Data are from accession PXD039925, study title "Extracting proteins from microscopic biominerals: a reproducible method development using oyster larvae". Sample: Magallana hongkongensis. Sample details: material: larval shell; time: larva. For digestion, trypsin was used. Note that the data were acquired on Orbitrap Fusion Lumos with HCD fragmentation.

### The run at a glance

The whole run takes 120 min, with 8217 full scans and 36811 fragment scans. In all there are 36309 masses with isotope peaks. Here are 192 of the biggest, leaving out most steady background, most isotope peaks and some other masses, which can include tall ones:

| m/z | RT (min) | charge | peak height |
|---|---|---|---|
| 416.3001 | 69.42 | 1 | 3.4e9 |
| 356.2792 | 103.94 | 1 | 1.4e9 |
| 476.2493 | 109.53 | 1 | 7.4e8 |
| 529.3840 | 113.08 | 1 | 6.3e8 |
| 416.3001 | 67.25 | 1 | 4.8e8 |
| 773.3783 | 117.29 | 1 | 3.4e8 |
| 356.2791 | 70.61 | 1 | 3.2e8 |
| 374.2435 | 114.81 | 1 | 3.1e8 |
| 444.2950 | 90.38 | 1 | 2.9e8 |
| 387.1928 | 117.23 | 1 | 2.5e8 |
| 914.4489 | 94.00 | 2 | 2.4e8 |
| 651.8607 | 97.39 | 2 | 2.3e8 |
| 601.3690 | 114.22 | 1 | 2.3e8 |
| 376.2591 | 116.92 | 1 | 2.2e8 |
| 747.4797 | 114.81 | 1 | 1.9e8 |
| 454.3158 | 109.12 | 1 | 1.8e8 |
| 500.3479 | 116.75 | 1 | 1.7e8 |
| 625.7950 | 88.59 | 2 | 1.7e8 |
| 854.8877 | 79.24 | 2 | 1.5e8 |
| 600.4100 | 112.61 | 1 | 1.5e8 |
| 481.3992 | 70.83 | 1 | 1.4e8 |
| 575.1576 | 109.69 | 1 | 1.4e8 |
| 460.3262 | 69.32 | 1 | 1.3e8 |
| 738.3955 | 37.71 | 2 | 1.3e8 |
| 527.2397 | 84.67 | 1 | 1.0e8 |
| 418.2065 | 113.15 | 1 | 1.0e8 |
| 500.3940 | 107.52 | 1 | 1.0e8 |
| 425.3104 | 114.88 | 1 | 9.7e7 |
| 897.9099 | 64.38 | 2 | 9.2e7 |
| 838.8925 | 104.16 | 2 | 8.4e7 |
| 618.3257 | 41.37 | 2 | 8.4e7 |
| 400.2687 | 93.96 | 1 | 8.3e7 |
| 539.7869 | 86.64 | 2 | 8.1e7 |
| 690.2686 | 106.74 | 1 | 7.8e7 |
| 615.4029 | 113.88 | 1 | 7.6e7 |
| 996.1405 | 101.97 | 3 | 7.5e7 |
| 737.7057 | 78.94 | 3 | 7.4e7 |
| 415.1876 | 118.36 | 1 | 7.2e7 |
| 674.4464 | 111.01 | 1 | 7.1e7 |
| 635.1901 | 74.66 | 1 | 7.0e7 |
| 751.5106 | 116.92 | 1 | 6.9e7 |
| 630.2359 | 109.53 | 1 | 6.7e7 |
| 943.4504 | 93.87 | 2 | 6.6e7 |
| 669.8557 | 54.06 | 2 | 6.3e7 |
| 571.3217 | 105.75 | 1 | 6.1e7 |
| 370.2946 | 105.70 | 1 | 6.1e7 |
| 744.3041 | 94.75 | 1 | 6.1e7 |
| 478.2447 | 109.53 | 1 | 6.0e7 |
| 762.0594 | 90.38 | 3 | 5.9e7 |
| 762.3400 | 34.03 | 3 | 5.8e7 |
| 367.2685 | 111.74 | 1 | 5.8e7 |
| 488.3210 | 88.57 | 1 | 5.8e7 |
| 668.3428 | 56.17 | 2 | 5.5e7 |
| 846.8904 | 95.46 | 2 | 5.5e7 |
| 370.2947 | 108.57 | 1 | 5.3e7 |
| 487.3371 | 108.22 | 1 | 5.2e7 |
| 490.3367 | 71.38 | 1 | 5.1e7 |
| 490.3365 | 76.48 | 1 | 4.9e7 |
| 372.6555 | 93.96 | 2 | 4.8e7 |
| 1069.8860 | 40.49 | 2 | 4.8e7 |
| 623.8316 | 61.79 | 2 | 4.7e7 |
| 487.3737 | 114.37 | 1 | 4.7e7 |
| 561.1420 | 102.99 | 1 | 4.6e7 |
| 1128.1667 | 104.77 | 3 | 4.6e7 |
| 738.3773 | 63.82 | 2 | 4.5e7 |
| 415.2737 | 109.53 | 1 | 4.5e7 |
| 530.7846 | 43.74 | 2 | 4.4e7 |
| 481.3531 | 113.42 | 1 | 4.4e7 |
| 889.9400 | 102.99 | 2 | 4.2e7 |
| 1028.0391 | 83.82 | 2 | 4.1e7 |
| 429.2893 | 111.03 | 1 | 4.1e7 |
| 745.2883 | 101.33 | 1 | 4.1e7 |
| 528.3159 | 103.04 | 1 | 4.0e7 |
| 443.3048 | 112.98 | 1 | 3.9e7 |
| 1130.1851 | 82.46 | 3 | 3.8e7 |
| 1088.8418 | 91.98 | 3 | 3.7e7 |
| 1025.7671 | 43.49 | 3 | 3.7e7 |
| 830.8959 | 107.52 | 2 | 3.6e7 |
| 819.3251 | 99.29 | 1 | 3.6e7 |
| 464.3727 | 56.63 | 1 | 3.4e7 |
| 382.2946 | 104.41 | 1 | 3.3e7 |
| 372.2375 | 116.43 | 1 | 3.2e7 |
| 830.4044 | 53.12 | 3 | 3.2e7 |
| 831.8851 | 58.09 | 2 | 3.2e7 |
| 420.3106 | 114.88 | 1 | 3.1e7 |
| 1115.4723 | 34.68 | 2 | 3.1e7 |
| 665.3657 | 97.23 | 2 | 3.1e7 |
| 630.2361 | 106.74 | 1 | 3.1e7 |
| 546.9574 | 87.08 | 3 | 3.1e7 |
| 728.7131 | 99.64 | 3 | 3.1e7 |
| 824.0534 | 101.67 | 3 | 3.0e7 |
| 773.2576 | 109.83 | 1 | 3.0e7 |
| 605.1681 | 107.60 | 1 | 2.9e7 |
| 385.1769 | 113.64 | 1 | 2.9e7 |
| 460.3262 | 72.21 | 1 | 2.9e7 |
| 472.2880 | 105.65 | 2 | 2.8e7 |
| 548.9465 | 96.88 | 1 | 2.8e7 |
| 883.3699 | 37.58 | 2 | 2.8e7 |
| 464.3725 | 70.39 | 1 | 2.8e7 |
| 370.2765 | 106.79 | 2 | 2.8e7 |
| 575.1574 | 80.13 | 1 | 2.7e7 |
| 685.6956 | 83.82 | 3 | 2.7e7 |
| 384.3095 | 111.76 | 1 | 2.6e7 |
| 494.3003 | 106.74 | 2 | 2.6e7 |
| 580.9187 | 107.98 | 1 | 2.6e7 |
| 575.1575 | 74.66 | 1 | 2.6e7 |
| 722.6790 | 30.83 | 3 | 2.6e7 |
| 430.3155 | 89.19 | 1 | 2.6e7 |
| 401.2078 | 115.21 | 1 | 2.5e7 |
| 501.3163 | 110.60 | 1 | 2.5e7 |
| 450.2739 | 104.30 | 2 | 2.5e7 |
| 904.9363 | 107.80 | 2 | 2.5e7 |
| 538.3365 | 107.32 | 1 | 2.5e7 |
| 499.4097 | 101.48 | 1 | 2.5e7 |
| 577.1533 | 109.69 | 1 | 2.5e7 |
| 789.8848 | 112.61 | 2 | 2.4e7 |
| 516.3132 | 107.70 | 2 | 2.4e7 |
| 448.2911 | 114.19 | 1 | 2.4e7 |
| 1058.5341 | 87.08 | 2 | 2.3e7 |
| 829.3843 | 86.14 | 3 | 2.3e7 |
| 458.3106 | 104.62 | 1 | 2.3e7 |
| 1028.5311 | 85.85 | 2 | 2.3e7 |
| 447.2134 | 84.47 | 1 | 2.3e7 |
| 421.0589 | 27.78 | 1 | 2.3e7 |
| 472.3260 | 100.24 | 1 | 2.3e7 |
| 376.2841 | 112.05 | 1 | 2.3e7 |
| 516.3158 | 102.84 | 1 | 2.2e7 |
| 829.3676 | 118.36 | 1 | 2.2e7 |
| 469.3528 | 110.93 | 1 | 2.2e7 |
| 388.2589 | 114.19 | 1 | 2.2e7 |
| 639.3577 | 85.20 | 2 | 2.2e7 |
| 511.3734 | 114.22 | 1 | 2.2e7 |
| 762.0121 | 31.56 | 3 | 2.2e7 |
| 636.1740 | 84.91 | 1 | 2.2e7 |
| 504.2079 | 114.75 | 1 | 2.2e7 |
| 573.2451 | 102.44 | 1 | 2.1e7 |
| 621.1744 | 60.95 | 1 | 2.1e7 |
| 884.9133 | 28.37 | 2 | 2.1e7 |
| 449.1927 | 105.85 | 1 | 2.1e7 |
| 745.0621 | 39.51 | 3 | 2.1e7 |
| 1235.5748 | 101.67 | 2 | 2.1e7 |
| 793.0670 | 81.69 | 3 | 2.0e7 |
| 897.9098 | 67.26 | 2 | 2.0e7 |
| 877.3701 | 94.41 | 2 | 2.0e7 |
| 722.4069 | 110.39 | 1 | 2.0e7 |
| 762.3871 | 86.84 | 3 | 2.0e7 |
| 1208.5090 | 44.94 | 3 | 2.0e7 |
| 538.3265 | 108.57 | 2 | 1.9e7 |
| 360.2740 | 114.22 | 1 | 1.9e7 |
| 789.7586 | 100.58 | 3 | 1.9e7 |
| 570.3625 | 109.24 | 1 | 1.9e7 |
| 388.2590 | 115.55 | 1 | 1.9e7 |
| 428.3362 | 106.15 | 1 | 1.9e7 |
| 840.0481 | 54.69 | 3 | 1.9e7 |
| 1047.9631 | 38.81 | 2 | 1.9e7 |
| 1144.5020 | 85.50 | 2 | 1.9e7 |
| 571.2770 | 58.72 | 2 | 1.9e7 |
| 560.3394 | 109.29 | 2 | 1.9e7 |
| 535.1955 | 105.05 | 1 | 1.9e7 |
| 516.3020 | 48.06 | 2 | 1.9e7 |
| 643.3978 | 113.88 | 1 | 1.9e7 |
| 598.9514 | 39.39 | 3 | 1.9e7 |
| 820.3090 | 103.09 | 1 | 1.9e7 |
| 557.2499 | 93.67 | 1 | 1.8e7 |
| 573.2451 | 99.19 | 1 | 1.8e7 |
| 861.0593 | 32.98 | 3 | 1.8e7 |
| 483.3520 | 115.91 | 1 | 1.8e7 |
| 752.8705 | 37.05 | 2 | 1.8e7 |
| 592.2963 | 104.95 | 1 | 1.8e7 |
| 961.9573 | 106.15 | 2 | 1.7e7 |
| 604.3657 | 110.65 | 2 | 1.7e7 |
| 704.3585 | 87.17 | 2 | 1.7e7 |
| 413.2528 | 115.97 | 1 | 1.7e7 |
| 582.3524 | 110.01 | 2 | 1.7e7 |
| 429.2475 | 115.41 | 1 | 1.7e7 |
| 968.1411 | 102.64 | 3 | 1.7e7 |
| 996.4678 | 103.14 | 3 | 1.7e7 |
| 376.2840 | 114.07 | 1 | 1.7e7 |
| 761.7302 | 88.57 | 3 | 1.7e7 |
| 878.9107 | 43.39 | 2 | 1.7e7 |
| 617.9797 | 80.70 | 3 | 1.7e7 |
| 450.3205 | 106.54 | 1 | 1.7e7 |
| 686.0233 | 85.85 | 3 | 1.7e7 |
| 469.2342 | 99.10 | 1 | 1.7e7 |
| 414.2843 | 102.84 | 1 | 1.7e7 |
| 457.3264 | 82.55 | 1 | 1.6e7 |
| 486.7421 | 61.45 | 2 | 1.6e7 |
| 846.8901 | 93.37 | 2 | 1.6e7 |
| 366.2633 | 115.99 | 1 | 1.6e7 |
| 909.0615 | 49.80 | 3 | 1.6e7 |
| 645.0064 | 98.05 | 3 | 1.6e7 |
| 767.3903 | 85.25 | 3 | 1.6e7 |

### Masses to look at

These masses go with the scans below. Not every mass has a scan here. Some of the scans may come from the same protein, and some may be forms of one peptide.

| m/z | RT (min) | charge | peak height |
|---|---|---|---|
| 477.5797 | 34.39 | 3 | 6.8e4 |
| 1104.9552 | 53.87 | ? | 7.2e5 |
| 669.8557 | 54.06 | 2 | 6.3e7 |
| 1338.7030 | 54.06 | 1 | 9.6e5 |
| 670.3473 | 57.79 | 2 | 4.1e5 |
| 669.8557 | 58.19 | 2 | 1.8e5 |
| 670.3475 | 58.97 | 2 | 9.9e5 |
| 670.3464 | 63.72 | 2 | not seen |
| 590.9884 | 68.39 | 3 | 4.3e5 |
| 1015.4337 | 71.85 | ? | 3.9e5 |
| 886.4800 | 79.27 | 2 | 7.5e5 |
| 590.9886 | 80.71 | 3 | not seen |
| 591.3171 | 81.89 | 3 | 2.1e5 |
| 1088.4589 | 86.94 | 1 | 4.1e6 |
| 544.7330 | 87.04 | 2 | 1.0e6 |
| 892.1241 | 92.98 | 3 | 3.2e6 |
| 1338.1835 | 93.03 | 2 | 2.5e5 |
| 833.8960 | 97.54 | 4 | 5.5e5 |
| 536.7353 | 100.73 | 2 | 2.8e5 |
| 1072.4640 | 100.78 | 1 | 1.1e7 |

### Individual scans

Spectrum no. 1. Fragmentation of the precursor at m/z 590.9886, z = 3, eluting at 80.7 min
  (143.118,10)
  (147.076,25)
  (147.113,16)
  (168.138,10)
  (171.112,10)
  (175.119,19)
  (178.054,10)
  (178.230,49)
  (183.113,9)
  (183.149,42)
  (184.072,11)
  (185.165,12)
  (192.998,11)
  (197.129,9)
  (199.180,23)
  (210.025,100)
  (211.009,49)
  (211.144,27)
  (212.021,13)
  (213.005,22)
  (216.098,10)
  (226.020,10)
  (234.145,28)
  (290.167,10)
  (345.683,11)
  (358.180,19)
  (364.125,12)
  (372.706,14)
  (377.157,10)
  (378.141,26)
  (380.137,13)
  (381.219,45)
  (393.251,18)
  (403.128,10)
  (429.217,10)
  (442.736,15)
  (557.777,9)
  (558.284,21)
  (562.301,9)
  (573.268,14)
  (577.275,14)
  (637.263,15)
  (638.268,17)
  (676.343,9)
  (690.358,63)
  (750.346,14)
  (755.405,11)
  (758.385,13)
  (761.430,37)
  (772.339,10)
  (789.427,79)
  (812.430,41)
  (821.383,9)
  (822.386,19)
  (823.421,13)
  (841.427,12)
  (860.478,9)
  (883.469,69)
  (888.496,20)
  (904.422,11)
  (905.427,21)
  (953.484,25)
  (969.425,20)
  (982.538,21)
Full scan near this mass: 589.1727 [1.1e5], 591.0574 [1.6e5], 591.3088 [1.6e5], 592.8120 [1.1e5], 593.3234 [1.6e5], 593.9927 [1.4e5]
Interpreted peaks: 147.113 (y1 +K), 393.251 (y3 +FV), 197.129 (y3(2+)), 755.405 (y6 +TNF), 812.430 (y7 +G), 883.469 (y8 +A), 982.538 (y9 +V), 562.301 (b4), 690.358 (b5 +Q), 345.683 (b5(2+)), 789.427 (b6 +V), 888.496 (b7 +V), 761.430 (a6), 577.275 (int. YREQ)
Proposed peptide: LYREQVVAGTNFFVK
Match confidence: confident, 99%
Source protein: Cystatin-A2 (CGI_10018666, K1RFZ1, Magallana gigas)

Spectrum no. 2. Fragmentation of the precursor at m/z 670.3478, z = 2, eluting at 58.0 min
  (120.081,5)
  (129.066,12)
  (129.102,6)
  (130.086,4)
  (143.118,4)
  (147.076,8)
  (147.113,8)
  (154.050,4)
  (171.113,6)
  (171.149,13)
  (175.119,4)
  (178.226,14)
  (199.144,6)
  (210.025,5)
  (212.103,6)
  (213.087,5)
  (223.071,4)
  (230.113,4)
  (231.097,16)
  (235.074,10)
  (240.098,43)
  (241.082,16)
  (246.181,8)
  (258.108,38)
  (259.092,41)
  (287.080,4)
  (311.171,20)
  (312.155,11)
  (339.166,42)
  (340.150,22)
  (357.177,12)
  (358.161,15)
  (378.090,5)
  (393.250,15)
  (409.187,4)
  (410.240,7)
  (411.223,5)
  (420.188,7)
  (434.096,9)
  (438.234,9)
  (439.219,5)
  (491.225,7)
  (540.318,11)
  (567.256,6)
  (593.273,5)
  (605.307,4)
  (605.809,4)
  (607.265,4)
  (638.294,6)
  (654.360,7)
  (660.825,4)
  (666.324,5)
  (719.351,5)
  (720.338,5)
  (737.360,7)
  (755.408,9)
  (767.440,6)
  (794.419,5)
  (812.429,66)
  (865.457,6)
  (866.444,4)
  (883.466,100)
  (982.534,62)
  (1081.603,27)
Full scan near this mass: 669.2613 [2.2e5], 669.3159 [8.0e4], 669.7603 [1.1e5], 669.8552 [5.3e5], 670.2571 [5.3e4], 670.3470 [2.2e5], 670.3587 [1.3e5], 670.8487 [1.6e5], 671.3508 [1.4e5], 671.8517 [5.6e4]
Interpreted peaks: 147.113 (y1 +K), 246.181 (y2 +V), 393.250 (y3 +F), 540.318 (y4 +F), 654.360 (y5 +N), 755.408 (y6 +T), 812.429 (y7 +G), 883.466 (y8 +A), 982.534 (y9 +V), 1081.603 (y10 +V), 258.108 (b2 +EQ), 357.177 (b3 +V), 129.102 (y1-H2O), 130.086 (y1-NH3), 794.419 (y7-H2O), 865.457 (y8-H2O), 866.444 (y8-NH3), 240.098 (b2-H2O), 241.082 (b2-NH3), 339.166 (b3-H2O), 340.150 (b3-NH3), 438.234 (b4-H2O), 439.219 (b4-NH3), 230.113 (a2), 129.066 (int. AG), 143.118 (int. VA-CO), 171.113 (int. VA), 171.149 (int. VV-CO), 199.144 (int. VV), 409.187 (int. NFF), 420.188 (int. GTNF), 120.081 (immonium F)
Proposed peptide: EQVVAGTNFFVK with an M+1 precursor
Match confidence: likely, 70%
Could also be: EQ[Deamidated]VVAGTNFFVK, unlikely, 20%
Source protein: Cystatin-A2 (CGI_10018666, K1RFZ1, Magallana gigas)

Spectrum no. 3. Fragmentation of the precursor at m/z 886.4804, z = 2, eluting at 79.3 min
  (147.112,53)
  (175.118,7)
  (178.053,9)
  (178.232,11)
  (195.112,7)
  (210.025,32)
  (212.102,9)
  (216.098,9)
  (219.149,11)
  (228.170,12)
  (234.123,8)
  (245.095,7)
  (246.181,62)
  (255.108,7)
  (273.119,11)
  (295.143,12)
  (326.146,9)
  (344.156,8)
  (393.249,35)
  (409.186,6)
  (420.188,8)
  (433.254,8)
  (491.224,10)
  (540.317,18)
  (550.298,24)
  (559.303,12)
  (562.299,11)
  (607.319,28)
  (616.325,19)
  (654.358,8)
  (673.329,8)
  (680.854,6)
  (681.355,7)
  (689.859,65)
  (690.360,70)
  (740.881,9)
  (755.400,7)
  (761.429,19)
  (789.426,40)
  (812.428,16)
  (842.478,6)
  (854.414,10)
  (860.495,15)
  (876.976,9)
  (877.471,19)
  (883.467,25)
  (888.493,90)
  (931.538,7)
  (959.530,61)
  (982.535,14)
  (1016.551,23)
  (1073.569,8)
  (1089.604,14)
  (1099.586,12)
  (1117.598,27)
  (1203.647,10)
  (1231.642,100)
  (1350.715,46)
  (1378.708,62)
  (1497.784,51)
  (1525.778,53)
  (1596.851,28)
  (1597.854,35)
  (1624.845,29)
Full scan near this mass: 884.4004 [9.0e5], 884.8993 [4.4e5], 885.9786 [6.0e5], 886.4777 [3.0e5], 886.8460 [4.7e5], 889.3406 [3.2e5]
Interpreted peaks: 147.112 (y1 +K), 246.181 (y2 +V), 393.249 (y3 +F), 540.317 (y4 +F), 654.358 (y5 +N), 755.400 (y6 +T), 812.428 (y7 +G), 883.467 (y8 +A), 982.535 (y9 +V), 433.254 (b3 +LYR), 562.299 (b4 +E), 690.360 (b5 +Q), 789.426 (b6 +V), 888.493 (b7 +V), 959.530 (b8 +A), 1016.551 (b9 +G), 1117.598 (b10 +T), 559.303 (b10(2+)), 1231.642 (b11 +N), 616.325 (b11(2+)), 1378.708 (b12 +F), 689.859 (b12(2+)), 1525.778 (b13 +F), 1624.845 (b14 +V), 228.170 (y2-H2O), 673.329 (b5-NH3), 1099.586 (b10-H2O), 550.298 (b10-H2O(2+)), 607.319 (b11-H2O(2+)), 680.854 (b12-H2O(2+)), 761.429 (a6), 860.495 (a7), 931.538 (a8), 1089.604 (a10), 1203.647 (a11), 1350.715 (a12), 1497.784 (a13), 1596.851 (a14), 876.976 (prec-H2O(2+)), 877.471 (prec-NH3(2+)), 216.098 (int. TN), 255.108 (int. GTN-H2O), 273.119 (int. GTN), 295.143 (int. FF), 344.156 (int. AGTN), 409.186 (int. NFF), 420.188 (int. GTNF), 681.355 (b12-H2O(2+) 13C), 1597.854 (a14 13C)
Proposed peptide: LYREQVVAGTNFFVK with an M+1 precursor
Match confidence: confident, 99%
Source protein: Cystatin-A2 (CGI_10018666, K1RFZ1, Magallana gigas)

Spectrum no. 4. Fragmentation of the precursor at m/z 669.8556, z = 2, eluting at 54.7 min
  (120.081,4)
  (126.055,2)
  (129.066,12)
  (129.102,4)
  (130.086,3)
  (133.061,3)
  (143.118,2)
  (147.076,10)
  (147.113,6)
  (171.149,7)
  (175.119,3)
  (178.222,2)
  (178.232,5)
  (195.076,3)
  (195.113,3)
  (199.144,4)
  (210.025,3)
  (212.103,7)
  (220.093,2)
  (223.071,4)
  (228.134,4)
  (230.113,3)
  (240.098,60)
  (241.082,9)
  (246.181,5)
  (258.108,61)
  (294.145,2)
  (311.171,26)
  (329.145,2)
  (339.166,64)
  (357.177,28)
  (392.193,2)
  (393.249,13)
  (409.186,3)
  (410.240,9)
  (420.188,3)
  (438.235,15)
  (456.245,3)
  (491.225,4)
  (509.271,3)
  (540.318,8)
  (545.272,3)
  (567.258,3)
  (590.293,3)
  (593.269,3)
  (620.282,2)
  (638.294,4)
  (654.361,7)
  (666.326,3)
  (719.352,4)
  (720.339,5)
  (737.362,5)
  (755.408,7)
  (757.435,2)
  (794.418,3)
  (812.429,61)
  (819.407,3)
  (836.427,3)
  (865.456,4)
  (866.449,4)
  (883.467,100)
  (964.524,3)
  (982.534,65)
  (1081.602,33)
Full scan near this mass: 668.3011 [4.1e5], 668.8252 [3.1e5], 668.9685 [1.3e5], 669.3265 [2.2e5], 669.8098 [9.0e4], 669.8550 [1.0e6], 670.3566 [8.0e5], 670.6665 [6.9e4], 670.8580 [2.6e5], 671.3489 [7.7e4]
Relative to scan 1, this peptide measures about 432.25 Da lighter. Recurring here: that scan's y1, y3, y6, y7, y8 and y9. Moved by the same mass: scan 1's b5 to 258.108 (b2 here), b6 to 357.177 (b3 here), b7 to 456.245 (b4 here).
Interpreted peaks: 147.113 (y1 +K), 246.181 (y2 +V), 393.249 (y3 +F), 540.318 (y4 +F), 654.361 (y5 +N), 755.408 (y6 +T), 812.429 (y7 +G), 883.467 (y8 +A), 982.534 (y9 +V), 1081.602 (y10 +V), 258.108 (b2 +EQ), 357.177 (b3 +V), 456.245 (b4 +V), 129.102 (y1-H2O), 130.086 (y1-NH3), 794.418 (y7-H2O), 865.456 (y8-H2O), 964.524 (y9-H2O), 240.098 (b2-H2O), 241.082 (b2-NH3), 339.166 (b3-H2O), 438.235 (b4-H2O), 509.271 (b5-H2O), 230.113 (a2), 129.066 (int. AG), 171.149 (int. VV-CO), 199.144 (int. VV), 228.134 (int. QV), 409.186 (int. NFF), 420.188 (int. GTNF), 120.081 (immonium F)
Proposed peptide: EQVVAGTNFFVK
Match confidence: confident, 99%
Source protein: Cystatin-A2 (CGI_10018666, K1RFZ1, Magallana gigas)

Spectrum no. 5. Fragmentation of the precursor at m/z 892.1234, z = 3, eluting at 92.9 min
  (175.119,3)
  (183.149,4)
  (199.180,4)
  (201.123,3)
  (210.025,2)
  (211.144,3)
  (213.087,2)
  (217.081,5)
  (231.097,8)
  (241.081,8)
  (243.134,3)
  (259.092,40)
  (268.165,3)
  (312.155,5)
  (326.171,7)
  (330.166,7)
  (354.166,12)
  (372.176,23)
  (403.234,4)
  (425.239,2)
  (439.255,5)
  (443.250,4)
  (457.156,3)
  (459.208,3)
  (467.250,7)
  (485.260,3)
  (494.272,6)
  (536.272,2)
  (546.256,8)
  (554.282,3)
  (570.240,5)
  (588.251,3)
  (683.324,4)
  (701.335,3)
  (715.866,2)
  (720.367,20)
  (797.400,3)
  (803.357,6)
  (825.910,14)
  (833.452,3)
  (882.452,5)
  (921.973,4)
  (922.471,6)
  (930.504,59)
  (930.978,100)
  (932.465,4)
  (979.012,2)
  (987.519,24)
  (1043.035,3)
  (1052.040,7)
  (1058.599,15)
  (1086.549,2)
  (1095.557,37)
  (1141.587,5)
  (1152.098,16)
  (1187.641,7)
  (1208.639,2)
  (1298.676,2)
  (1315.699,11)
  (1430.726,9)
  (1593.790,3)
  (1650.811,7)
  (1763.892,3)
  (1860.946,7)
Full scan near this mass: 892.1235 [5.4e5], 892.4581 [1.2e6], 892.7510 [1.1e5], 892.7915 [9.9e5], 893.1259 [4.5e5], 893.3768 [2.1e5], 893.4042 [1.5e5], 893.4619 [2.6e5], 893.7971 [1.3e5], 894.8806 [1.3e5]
Interpreted peaks: 175.119 (y1 +R), 494.272 (y4 +FTA), 720.367 (y6 +PE), 833.452 (y7 +L), 930.504 (y8 +P), 1058.599 (y9 +K), 1187.641 (y10 +E), 1315.699 (y11 +Q), 1430.726 (y12 +D), 715.866 (y12(2+)), 1593.790 (y13 +Y), 797.400 (y13(2+)), 1650.811 (y14 +G), 825.910 (y14(2+)), 1763.892 (y15 +L), 882.452 (y15(2+)), 1860.946 (y16 +P), 930.978 (y16(2+)), 987.519 (y17(2+) +L), 1052.040 (y18(2+) +E), 1095.557 (y19(2+) +S), 1152.098 (y20(2+) +I), 1208.639 (y21(2+) +I), 259.092 (b2 +EE), 372.176 (b3 +I), 485.260 (b4 +I), 701.335 (b6 +SE), 1298.676 (y11-NH3), 921.973 (y16-H2O(2+)), 922.471 (y16-NH3(2+)), 979.012 (y17-NH3(2+)), 1043.035 (y18-H2O(2+)), 1086.549 (y19-H2O(2+)), 241.081 (b2-H2O), 354.166 (b3-H2O), 467.250 (b4-H2O), 554.282 (b5-H2O), 683.324 (b6-H2O), 231.097 (a2), 183.149 (int. LP-CO), 201.123 (int. IS), 211.144 (int. LP), 217.081 (int. SE), 243.134 (int. EI), 268.165 (int. PLG), 312.155 (int. ISE-H2O), 330.166 (int. ISE), 443.250 (int. EIIS), 546.256 (int. PLGYD)
Proposed peptide: EEIISELPLGYDQEKPLPEFTAR
Match confidence: confident, 99%
Source protein: Cystatin-A2 (CGI_10018666, K1RFZ1, Magallana gigas)

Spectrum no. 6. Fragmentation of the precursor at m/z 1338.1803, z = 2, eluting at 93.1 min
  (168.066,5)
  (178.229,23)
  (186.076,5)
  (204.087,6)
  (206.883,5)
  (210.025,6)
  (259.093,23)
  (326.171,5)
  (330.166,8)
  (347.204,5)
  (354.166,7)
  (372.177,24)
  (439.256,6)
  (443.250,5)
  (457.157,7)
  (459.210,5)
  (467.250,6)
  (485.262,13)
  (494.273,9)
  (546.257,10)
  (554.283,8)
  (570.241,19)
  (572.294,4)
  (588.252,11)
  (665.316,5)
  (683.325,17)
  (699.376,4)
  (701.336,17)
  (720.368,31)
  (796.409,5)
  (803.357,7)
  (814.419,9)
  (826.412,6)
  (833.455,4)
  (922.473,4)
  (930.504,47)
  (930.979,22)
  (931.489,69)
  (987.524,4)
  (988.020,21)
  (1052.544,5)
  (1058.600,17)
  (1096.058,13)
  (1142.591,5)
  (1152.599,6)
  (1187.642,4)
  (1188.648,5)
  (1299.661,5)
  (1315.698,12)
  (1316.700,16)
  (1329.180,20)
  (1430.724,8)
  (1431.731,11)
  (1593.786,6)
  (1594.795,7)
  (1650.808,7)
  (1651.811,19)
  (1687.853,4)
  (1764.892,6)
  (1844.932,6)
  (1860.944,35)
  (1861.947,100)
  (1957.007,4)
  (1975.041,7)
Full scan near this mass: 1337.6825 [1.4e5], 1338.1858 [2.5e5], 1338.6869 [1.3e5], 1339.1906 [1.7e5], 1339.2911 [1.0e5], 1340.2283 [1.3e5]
Interpreted peaks: 347.204 (y3 +TAR), 494.273 (y4 +F), 720.368 (y6 +PE), 833.455 (y7 +L), 930.504 (y8 +P), 1058.600 (y9 +K), 1187.642 (y10 +E), 1315.698 (y11 +Q), 1430.724 (y12 +D), 1593.786 (y13 +Y), 1650.808 (y14 +G), 1860.944 (y16 +PL), 930.979 (y16(2+)), 987.524 (y17(2+) +L), 259.093 (b2 +EE), 372.177 (b3 +I), 485.262 (b4 +I), 572.294 (b5 +S), 701.336 (b6 +E), 814.419 (b7 +L), 922.473 (y16-NH3(2+)), 1957.007 (y17-NH3), 354.166 (b3-H2O), 467.250 (b4-H2O), 554.283 (b5-H2O), 683.325 (b6-H2O), 796.409 (b7-H2O), 1329.180 (prec-NH3(2+)), 330.166 (int. ISE), 443.250 (int. EIIS), 546.257 (int. PLGYD), 988.020 (y17(2+) 13C), 1188.648 (y10 13C), 1316.700 (y11 13C), 1431.731 (y12 13C), 1594.795 (y13 13C), 1651.811 (y14 13C), 1861.947 (y16 13C)
Proposed peptide: EEIISELPLGYDQEKPLPEFTAR with an M+1 precursor
Match confidence: probable, 85%
Could also be: EEIISELPLGYDQ[Deamidated]EKPLPEFTAR, unlikely, 15%
Source protein: Cystatin-A2 (CGI_10018666, K1RFZ1, Magallana gigas)

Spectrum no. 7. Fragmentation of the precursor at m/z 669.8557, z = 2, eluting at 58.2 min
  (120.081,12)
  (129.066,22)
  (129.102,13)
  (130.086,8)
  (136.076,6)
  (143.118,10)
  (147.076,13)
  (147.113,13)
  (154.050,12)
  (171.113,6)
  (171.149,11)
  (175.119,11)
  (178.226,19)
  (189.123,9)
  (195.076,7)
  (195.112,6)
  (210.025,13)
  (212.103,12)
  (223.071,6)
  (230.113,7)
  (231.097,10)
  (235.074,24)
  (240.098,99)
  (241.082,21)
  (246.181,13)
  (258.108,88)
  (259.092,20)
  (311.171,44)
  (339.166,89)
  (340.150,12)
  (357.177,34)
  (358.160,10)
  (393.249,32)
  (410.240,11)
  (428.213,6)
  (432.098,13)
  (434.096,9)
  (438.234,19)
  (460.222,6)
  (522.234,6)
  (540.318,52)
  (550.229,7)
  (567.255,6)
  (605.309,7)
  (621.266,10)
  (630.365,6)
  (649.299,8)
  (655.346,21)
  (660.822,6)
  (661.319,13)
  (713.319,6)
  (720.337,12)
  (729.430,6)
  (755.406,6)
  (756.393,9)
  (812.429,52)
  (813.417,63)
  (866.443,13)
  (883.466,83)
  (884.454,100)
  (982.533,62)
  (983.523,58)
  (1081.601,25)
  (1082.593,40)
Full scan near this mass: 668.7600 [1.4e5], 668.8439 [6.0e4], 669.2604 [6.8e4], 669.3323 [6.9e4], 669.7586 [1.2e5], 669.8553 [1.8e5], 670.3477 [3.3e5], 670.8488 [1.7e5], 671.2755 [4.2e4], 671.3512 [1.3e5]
The same precursor as scan 4, but 4 min later. Shared peaks include that scan's y2, y3, y4, y6, y7, y8, y9 and y10.
Interpreted peaks: 147.113 (y1 +K), 246.181 (y2 +V), 393.249 (y3 +F), 540.318 (y4 +F), 755.406 (y6 +TN), 812.429 (y7 +G), 883.466 (y8 +A), 982.533 (y9 +V), 1081.601 (y10 +V), 258.108 (b2 +EQ), 357.177 (b3 +V), 129.102 (y1-H2O), 130.086 (y1-NH3), 866.443 (y8-NH3), 240.098 (b2-H2O), 241.082 (b2-NH3), 339.166 (b3-H2O), 340.150 (b3-NH3), 438.234 (b4-H2O), 230.113 (a2), 129.066 (int. AG), 143.118 (int. VA-CO), 171.113 (int. VA), 120.081 (immonium F)
Proposed peptide: EQVVAGTNFFVK
Match confidence: confident, 99%
Source protein: Cystatin-A2 (CGI_10018666, K1RFZ1, Magallana gigas)

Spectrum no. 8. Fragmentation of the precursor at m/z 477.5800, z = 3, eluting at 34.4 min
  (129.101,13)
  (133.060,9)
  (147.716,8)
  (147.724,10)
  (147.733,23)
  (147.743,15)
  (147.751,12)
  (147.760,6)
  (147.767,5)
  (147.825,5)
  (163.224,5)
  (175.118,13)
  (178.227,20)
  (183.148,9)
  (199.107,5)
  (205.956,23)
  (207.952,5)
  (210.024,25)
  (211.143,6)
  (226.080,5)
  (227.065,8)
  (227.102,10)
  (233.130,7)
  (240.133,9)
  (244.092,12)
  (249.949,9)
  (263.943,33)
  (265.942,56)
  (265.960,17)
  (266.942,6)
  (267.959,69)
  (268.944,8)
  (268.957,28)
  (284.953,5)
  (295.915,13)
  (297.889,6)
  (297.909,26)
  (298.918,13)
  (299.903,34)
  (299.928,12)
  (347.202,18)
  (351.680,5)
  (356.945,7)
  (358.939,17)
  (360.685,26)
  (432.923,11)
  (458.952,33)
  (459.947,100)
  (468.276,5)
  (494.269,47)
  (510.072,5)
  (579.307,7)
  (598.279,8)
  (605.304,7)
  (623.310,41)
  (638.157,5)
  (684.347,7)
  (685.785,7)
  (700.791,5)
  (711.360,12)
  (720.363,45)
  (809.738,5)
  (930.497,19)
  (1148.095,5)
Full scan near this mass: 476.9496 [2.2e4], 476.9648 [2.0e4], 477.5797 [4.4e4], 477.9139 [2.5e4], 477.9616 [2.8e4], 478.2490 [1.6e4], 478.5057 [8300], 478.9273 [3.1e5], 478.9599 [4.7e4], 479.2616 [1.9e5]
Compared with scan 5, the neutral mass is about 1243.63 Da lighter. Shared peaks include scan 5's y1, y4, y6 and y8.
Interpreted peaks: 175.118 (y1 +R), 347.202 (y3 +TA), 494.269 (y4 +F), 623.310 (y5 +E), 720.363 (y6 +P), 360.685 (y6(2+)), 930.497 (y8 +PL), 244.092 (b2 +DQ), 598.279 (b5 +EKP), 711.360 (b6 +L), 605.304 (y5-H2O), 351.680 (y6-H2O(2+)), 226.080 (b2-H2O), 227.065 (b2-NH3), 468.276 (int. EKPL)
Proposed peptide: DQEKPLPEFTAR
Match confidence: confident, 99%
Source protein: Cystatin-A2 (CGI_10018666, K1RFZ1, Magallana gigas)

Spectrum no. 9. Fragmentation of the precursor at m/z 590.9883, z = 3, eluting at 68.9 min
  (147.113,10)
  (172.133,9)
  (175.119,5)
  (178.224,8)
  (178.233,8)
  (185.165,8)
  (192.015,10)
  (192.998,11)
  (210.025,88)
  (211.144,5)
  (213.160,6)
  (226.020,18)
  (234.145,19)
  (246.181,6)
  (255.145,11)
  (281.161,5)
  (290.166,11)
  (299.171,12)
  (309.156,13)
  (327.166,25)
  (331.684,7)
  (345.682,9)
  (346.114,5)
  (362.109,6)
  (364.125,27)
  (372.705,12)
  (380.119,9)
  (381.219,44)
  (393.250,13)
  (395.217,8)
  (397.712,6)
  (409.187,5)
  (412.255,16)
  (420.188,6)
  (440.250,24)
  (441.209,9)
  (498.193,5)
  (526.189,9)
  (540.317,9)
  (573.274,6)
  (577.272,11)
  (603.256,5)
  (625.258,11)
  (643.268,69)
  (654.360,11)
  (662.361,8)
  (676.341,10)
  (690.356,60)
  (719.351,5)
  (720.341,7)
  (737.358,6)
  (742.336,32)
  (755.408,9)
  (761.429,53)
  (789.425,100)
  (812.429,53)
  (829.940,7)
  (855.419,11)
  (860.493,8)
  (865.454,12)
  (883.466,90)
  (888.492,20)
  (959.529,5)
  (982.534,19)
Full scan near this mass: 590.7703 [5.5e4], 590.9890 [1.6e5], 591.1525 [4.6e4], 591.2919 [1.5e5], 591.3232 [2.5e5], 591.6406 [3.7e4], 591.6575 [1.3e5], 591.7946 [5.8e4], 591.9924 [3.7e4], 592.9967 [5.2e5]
Same precursor as scan 1, but 12 min earlier. Shared peaks include that scan's b6, b7, y1, y3, y6, y7, y8 and y9.
Interpreted peaks: 147.113 (y1 +K), 246.181 (y2 +V), 393.250 (y3 +F), 540.317 (y4 +F), 654.360 (y5 +N), 755.408 (y6 +T), 812.429 (y7 +G), 883.466 (y8 +A), 982.534 (y9 +V), 690.356 (b5), 345.682 (b5(2+)), 789.425 (b6 +V), 395.217 (b6(2+)), 888.492 (b7 +V), 959.529 (b8 +A), 397.712 (y7-H2O(2+)), 865.454 (y8-H2O), 662.361 (a5), 761.429 (a6), 860.493 (a7), 409.187 (int. NFF), 420.188 (int. GTNF), 577.272 (int. YREQ)
Proposed peptide: LYREQVVAGTNFFVK
Match confidence: confident, 99%
Source protein: Cystatin-A2 (CGI_10018666, K1RFZ1, Magallana gigas)

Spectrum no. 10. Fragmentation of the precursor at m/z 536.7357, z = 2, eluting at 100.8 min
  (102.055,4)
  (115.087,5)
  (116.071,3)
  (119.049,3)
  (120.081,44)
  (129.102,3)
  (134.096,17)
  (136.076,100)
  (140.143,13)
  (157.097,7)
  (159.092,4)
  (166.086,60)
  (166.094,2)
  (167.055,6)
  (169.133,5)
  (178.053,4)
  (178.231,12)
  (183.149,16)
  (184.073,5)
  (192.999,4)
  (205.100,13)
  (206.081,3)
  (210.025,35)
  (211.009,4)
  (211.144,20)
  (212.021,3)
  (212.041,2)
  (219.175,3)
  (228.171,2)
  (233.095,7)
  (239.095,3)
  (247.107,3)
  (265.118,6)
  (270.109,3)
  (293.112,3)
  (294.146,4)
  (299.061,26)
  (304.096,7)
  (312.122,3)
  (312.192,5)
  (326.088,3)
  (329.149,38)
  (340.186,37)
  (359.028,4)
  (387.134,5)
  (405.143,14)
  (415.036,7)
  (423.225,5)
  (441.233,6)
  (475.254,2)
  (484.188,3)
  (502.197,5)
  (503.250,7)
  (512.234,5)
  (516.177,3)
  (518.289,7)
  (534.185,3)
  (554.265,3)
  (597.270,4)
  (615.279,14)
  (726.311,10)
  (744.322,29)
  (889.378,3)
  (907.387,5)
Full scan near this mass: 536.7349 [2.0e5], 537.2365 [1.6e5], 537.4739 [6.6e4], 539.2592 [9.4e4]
Interpreted peaks: 166.086 (y1 +F), 329.149 (y2 +Y), 233.095 (b2 +TM), 405.143 (b4 +GD), 502.197 (b5 +P), 615.279 (b6 +L), 744.322 (b7 +E), 907.387 (b8 +Y), 387.134 (b4-H2O), 484.188 (b5-H2O), 597.270 (b6-H2O), 726.311 (b7-H2O), 889.378 (b8-H2O), 205.100 (a2), 183.149 (int. PL-CO), 211.144 (int. PL), 265.118 (int. EY-CO), 270.109 (int. GDP), 293.112 (int. EY), 304.096 (int. MGD), 340.186 (int. PLE), 503.250 (int. PLEY), 102.055 (immonium E), 120.081 (immonium F), 136.076 (immonium Y)
Proposed peptide: TMGDPLEYF
Match confidence: confident, 99%
Source protein: Cystatin-A2 (CGI_10018666, K1RFZ1, Magallana gigas)

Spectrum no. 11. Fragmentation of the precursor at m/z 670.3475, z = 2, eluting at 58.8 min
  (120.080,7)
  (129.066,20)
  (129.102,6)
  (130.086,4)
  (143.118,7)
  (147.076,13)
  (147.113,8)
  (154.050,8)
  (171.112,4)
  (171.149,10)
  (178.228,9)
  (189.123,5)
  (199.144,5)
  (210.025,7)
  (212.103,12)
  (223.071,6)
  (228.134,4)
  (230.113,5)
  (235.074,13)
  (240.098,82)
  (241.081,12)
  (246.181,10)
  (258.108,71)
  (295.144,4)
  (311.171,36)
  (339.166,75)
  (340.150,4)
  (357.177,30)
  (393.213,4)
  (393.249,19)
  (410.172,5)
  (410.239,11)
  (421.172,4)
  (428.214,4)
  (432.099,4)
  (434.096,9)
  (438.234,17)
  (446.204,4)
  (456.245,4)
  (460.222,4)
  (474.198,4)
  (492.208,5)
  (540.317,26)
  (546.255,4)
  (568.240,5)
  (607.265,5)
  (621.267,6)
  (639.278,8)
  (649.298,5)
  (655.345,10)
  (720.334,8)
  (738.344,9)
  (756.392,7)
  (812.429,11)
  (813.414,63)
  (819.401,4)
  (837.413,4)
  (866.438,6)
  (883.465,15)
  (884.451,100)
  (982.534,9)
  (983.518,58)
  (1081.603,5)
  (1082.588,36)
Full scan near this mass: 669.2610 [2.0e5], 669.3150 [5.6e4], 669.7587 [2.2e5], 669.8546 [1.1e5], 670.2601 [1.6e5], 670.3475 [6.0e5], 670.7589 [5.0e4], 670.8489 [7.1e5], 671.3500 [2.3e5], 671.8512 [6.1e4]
Relative to scan 7, this peptide measures about 0.98 Da heavier. Recurring here: that scan's b2, b3, y1, y2, y3 and y4. Moved by the same mass: scan 7's y6 to 756.392, y7 to 813.414, y8 to 884.451, y9 to 983.518, y10 to 1082.588.
Interpreted peaks: 147.113 (y1 +K), 246.181 (y2 +V), 393.249 (y3 +F), 540.317 (y4 +F), 655.345 (y5 +N[Deamidated]), 756.392 (y6 +T), 813.414 (y7 +G), 884.451 (y8 +A), 983.518 (y9 +V), 1082.588 (y10 +V), 258.108 (b2 +EQ), 357.177 (b3 +V), 456.245 (b4 +V), 129.102 (y1-H2O), 130.086 (y1-NH3), 866.438 (y8-H2O), 240.098 (b2-H2O), 241.081 (b2-NH3), 339.166 (b3-H2O), 340.150 (b3-NH3), 438.234 (b4-H2O), 230.113 (a2), 129.066 (int. AG), 143.118 (int. VA-CO), 171.112 (int. VA), 171.149 (int. VV-CO), 199.144 (int. VV), 228.134 (int. QV), 295.144 (int. FF), 410.172 (int. N[Deamidated]FF), 421.172 (int. GTN[Deamidated]F), 120.080 (immonium F)
Proposed peptide: EQVVAGTN[Deamidated]FFVK
Match confidence: confident, 99%
Source protein: Cystatin-A2 (CGI_10018666, K1RFZ1, Magallana gigas)

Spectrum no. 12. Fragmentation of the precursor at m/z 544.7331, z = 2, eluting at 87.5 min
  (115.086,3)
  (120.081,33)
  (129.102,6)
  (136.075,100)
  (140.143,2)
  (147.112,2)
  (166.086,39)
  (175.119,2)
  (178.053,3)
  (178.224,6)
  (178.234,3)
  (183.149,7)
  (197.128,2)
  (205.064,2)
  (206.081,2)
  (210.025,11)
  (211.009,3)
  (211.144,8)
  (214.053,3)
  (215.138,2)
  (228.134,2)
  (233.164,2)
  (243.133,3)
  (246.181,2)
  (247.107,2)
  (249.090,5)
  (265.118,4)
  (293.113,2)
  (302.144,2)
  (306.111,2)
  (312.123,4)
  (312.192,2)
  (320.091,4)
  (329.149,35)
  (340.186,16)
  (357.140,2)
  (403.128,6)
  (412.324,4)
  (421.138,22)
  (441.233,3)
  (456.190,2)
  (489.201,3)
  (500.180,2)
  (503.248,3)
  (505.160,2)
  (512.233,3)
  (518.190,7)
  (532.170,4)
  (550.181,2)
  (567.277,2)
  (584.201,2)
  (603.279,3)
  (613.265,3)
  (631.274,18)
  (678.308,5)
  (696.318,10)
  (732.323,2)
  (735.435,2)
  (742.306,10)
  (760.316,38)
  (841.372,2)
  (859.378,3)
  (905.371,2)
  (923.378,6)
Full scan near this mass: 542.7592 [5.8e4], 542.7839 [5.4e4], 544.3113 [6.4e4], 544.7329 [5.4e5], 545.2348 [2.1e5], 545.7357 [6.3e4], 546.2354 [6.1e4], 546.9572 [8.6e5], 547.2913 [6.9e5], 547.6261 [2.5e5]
Against scan 10, the neutral mass is about 15.99 Da heavier. The peaks in common include that scan's y1 and y2. Moved by the same mass: that scan's b2 to 249.090, b4 to 421.138, b5 to 518.190, b6 to 631.274, b7 to 760.316.
Interpreted peaks: 166.086 (y1 +F), 329.149 (y2 +Y), 249.090 (b2 +TM[Oxidation]), 306.111 (b3 +G), 421.138 (b4 +D), 518.190 (b5 +P), 631.274 (b6 +L), 760.316 (b7 +E), 923.378 (b8 +Y), 357.140 (b4-CH4SO), 403.128 (b4-H2O), 500.180 (b5-H2O), 567.277 (b6-CH4SO), 613.265 (b6-H2O), 696.318 (b7-CH4SO), 742.306 (b7-H2O), 859.378 (b8-CH4SO), 905.371 (b8-H2O), 603.279 (a6), 732.323 (a7), 183.149 (int. PL-CO), 205.064 (int. M[Oxidation]G), 211.144 (int. PL), 215.138 (int. LE-CO), 243.133 (int. LE), 265.118 (int. EY-CO), 293.113 (int. EY), 320.091 (int. M[Oxidation]GD), 340.186 (int. PLE), 503.248 (int. PLEY), 120.081 (immonium F), 136.075 (immonium Y)
Proposed peptide: TM[Oxidation]GDPLEYF
Match confidence: confident, 99%
Source protein: Cystatin-A2 (CGI_10018666, K1RFZ1, Magallana gigas)

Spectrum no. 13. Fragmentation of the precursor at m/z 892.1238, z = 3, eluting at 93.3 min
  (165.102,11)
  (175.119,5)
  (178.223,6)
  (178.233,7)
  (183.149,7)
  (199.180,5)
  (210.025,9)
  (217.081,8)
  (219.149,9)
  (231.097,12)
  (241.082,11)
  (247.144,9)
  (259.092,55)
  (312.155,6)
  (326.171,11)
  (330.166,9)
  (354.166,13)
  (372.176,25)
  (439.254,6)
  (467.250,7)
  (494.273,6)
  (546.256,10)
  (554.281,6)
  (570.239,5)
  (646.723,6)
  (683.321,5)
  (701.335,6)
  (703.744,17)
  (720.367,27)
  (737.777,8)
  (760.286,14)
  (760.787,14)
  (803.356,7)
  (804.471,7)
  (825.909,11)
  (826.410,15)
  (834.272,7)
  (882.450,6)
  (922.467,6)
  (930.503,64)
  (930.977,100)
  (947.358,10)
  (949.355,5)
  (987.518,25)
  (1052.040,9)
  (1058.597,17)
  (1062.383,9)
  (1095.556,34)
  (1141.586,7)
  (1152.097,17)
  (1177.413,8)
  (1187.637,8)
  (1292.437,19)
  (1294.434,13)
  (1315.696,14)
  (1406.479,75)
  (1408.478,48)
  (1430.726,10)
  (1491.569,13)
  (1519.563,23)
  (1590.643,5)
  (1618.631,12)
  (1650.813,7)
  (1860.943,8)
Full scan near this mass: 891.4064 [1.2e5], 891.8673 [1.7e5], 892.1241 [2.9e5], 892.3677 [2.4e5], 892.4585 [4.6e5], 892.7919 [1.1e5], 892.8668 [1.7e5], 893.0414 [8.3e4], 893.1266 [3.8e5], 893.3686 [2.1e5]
Same precursor as scan 5 and at about the same time. The peaks in common include scan 5's y14(2+), y15(2+), y16, y16(2+), y17(2+), y18(2+), y19(2+) and y20(2+).
Interpreted peaks: 175.119 (y1 +R), 494.273 (y4 +FTA), 720.367 (y6 +PE), 930.503 (y8 +PL), 1058.597 (y9 +K), 1187.637 (y10 +E), 1315.696 (y11 +Q), 1430.726 (y12 +D), 1650.813 (y14 +GY), 825.909 (y14(2+)), 882.450 (y15(2+) +L), 1860.943 (y16 +P), 930.977 (y16(2+)), 987.518 (y17(2+) +L), 1052.040 (y18(2+) +E), 1095.556 (y19(2+) +S), 1152.097 (y20(2+) +I), 259.092 (b2 +EE), 372.176 (b3 +I), 701.335 (b6 +ISE), 165.102 (y3-H2O(2+)), 922.467 (y16-NH3(2+)), 241.082 (b2-H2O), 354.166 (b3-H2O), 467.250 (b4-H2O), 554.281 (b5-H2O), 683.321 (b6-H2O), 231.097 (a2), 217.081 (int. SE), 312.155 (int. ISE-H2O), 330.166 (int. ISE), 546.256 (int. PLGYD), 826.410 (y14(2+) 13C)
Proposed peptide: EEIISELPLGYDQEKPLPEFTAR
Match confidence: confident, 99%
Source protein: Cystatin-A2 (CGI_10018666, K1RFZ1, Magallana gigas)

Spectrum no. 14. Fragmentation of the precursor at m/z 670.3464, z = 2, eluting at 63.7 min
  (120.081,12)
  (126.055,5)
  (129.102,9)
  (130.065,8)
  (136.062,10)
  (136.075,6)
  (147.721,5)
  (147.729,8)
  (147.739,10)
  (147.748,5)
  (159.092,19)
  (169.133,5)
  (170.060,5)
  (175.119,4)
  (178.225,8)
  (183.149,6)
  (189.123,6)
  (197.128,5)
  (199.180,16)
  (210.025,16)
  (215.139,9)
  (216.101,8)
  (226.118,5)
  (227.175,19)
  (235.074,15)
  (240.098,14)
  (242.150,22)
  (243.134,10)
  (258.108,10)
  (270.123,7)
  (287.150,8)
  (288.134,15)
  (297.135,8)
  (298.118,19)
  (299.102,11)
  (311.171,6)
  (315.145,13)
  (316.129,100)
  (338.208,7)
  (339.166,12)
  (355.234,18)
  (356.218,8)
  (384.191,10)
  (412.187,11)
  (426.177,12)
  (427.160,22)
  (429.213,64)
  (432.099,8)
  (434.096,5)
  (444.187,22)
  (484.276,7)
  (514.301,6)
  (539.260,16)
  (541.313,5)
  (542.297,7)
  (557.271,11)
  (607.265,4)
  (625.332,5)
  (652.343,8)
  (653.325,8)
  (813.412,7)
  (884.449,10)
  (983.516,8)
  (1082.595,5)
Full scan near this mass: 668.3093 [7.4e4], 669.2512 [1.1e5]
The same precursor as scan 11, but 5 min later. Recurring here: that scan's b2, y7, y8, y9 and y10.
Interpreted peaks: 813.412 (y7), 884.449 (y8 +A), 983.516 (y9 +V), 1082.595 (y10 +V), 258.108 (b2 +EQ), 129.102 (y1-H2O), 240.098 (b2-H2O), 339.166 (b3-H2O), 120.081 (immonium F)
Proposed peptide: EQVVAGTN[Deamidated]FFVK
Match confidence: likely, 70%
Source protein: Cystatin-A2 (CGI_10018666, K1RFZ1, Magallana gigas), if the peptide is right

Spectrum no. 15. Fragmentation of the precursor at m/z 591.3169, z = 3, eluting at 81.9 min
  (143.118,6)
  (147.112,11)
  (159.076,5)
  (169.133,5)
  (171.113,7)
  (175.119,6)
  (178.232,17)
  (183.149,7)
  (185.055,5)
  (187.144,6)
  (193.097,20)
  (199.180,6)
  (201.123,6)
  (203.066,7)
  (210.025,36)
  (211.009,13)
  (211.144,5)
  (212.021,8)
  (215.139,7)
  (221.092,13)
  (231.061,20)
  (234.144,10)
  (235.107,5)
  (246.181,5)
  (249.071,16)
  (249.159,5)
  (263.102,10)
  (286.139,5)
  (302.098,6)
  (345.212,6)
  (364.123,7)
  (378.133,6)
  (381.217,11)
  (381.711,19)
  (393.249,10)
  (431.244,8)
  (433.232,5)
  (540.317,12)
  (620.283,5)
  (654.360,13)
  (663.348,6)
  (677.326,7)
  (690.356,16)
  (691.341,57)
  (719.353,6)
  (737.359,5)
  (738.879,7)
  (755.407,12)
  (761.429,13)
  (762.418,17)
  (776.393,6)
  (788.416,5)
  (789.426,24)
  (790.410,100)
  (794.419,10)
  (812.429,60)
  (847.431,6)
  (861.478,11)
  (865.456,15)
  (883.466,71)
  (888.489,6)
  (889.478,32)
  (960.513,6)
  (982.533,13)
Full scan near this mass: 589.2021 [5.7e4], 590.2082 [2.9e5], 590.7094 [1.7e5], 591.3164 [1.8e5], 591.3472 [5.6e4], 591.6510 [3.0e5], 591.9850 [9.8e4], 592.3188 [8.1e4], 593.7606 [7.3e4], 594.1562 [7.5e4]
Against scan 1, the neutral mass is about 0.98 Da heavier. Shared peaks include scan 1's y1, y3, y6, y7, y8 and y9. Moved by the same mass: that scan's b5 to 691.341, b6 to 790.410, b7 to 889.478.
Interpreted peaks: 147.112 (y1 +K), 246.181 (y2 +V), 393.249 (y3 +F), 540.317 (y4 +F), 654.360 (y5 +N), 755.407 (y6 +T), 812.429 (y7 +G), 883.466 (y8 +A), 982.533 (y9 +V), 691.341 (b5), 790.410 (b6 +V), 889.478 (b7 +V), 960.513 (b8 +A), 690.356 (b12(2+)), 794.419 (y7-H2O), 865.456 (y8-H2O), 433.232 (y8-H2O(2+)), 249.159 (a2), 663.348 (a5), 762.418 (a6), 861.478 (a7), 143.118 (int. VA-CO), 159.076 (int. GT), 171.113 (int. VA)
Proposed peptide: LYREQ[Deamidated]VVAGTNFFVK
Match confidence: probable, 95%
Source protein: Cystatin-A2 (CGI_10018666, K1RFZ1, Magallana gigas)

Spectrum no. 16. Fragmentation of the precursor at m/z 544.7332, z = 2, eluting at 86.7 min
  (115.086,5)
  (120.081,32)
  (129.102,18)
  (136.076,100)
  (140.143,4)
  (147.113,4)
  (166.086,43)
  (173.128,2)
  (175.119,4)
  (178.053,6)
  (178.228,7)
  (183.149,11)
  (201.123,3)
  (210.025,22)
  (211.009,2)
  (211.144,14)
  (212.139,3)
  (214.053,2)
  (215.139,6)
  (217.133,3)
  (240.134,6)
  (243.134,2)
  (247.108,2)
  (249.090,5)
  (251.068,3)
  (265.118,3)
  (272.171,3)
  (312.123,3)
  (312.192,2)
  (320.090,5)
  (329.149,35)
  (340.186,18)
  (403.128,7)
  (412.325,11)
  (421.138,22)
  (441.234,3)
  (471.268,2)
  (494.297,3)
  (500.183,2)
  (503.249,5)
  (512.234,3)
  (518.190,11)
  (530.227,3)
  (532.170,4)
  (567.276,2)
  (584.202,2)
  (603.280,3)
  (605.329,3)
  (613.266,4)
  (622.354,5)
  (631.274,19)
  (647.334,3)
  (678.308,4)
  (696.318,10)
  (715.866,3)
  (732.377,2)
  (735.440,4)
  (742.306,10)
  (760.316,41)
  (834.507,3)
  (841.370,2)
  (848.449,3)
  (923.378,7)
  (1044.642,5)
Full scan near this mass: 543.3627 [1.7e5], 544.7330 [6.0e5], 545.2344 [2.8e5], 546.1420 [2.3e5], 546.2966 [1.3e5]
Same precursor as scan 12. The peaks in common include scan 12's b2, b4, b5, b6, b7, b8, y1 and y2.
Interpreted peaks: 166.086 (y1 +F), 329.149 (y2 +Y), 249.090 (b2 +TM[Oxidation]), 421.138 (b4 +GD), 518.190 (b5 +P), 631.274 (b6 +L), 760.316 (b7 +E), 923.378 (b8 +Y), 403.128 (b4-H2O), 500.183 (b5-H2O), 567.276 (b6-CH4SO), 613.266 (b6-H2O), 696.318 (b7-CH4SO), 742.306 (b7-H2O), 603.280 (a6), 183.149 (int. PL-CO), 211.144 (int. PL), 320.090 (int. M[Oxidation]GD), 340.186 (int. PLE), 503.249 (int. PLEY), 120.081 (immonium F), 136.076 (immonium Y)
Proposed peptide: TM[Oxidation]GDPLEYF
Match confidence: confident, 99%
Source protein: Cystatin-A2 (CGI_10018666, K1RFZ1, Magallana gigas)
Probable co-eluting peptide: LEKPFSNEGKPLVIQFTVK [z=4] - 147.113 (y1), 243.134 (b2), 494.297 (y4), 622.354 (y5), 735.440 (y6), 834.507 (y7), 1044.642 (y9)

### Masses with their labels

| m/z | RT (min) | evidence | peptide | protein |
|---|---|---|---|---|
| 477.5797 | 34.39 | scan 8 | DQEKPLPEFTAR | Cystatin-A2 (K1RFZ1) |
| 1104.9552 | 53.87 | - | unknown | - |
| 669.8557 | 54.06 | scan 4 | EQVVAGTNFFVK | Cystatin-A2 (K1RFZ1) |
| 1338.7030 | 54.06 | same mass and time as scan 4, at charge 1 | EQVVAGTNFFVK | Cystatin-A2 (K1RFZ1) |
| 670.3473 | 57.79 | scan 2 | EQVVAGTNFFVK with an M+1 precursor (uncertain) | Cystatin-A2 (K1RFZ1) |
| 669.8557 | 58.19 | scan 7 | EQVVAGTNFFVK | Cystatin-A2 (K1RFZ1) |
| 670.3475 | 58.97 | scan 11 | EQVVAGTN[Deamidated]FFVK | Cystatin-A2 (K1RFZ1) |
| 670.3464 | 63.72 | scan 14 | EQVVAGTN[Deamidated]FFVK (uncertain) | Cystatin-A2 (K1RFZ1), if the peptide is right |
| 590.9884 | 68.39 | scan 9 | LYREQVVAGTNFFVK | Cystatin-A2 (K1RFZ1) |
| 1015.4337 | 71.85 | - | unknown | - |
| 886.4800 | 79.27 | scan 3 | LYREQVVAGTNFFVK with an M+1 precursor | Cystatin-A2 (K1RFZ1) |
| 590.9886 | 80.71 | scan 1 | LYREQVVAGTNFFVK | Cystatin-A2 (K1RFZ1) |
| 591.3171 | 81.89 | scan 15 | LYREQ[Deamidated]VVAGTNFFVK | Cystatin-A2 (K1RFZ1) |
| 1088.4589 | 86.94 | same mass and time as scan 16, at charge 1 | TM[Oxidation]GDPLEYF | Cystatin-A2 (K1RFZ1) |
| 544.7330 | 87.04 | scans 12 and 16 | TM[Oxidation]GDPLEYF | Cystatin-A2 (K1RFZ1) |
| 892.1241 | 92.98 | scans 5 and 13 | EEIISELPLGYDQEKPLPEFTAR | Cystatin-A2 (K1RFZ1) |
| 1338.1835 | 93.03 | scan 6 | EEIISELPLGYDQEKPLPEFTAR with an M+1 precursor | Cystatin-A2 (K1RFZ1) |
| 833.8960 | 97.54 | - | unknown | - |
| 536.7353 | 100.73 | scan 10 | TMGDPLEYF | Cystatin-A2 (K1RFZ1) |
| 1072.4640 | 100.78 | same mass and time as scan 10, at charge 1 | TMGDPLEYF | Cystatin-A2 (K1RFZ1) |

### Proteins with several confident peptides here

- Scans 1, 2, 3, 4, 5, 6, 7, 8, 9, 10, 11, 12, 13, 15 and 16: 5 peptides of Cystatin-A2 (CGI_10018666, K1RFZ1, Magallana gigas). These scans cover residues 47-84 and 115-123 of its 123 residues. Scan 14 may belong here too.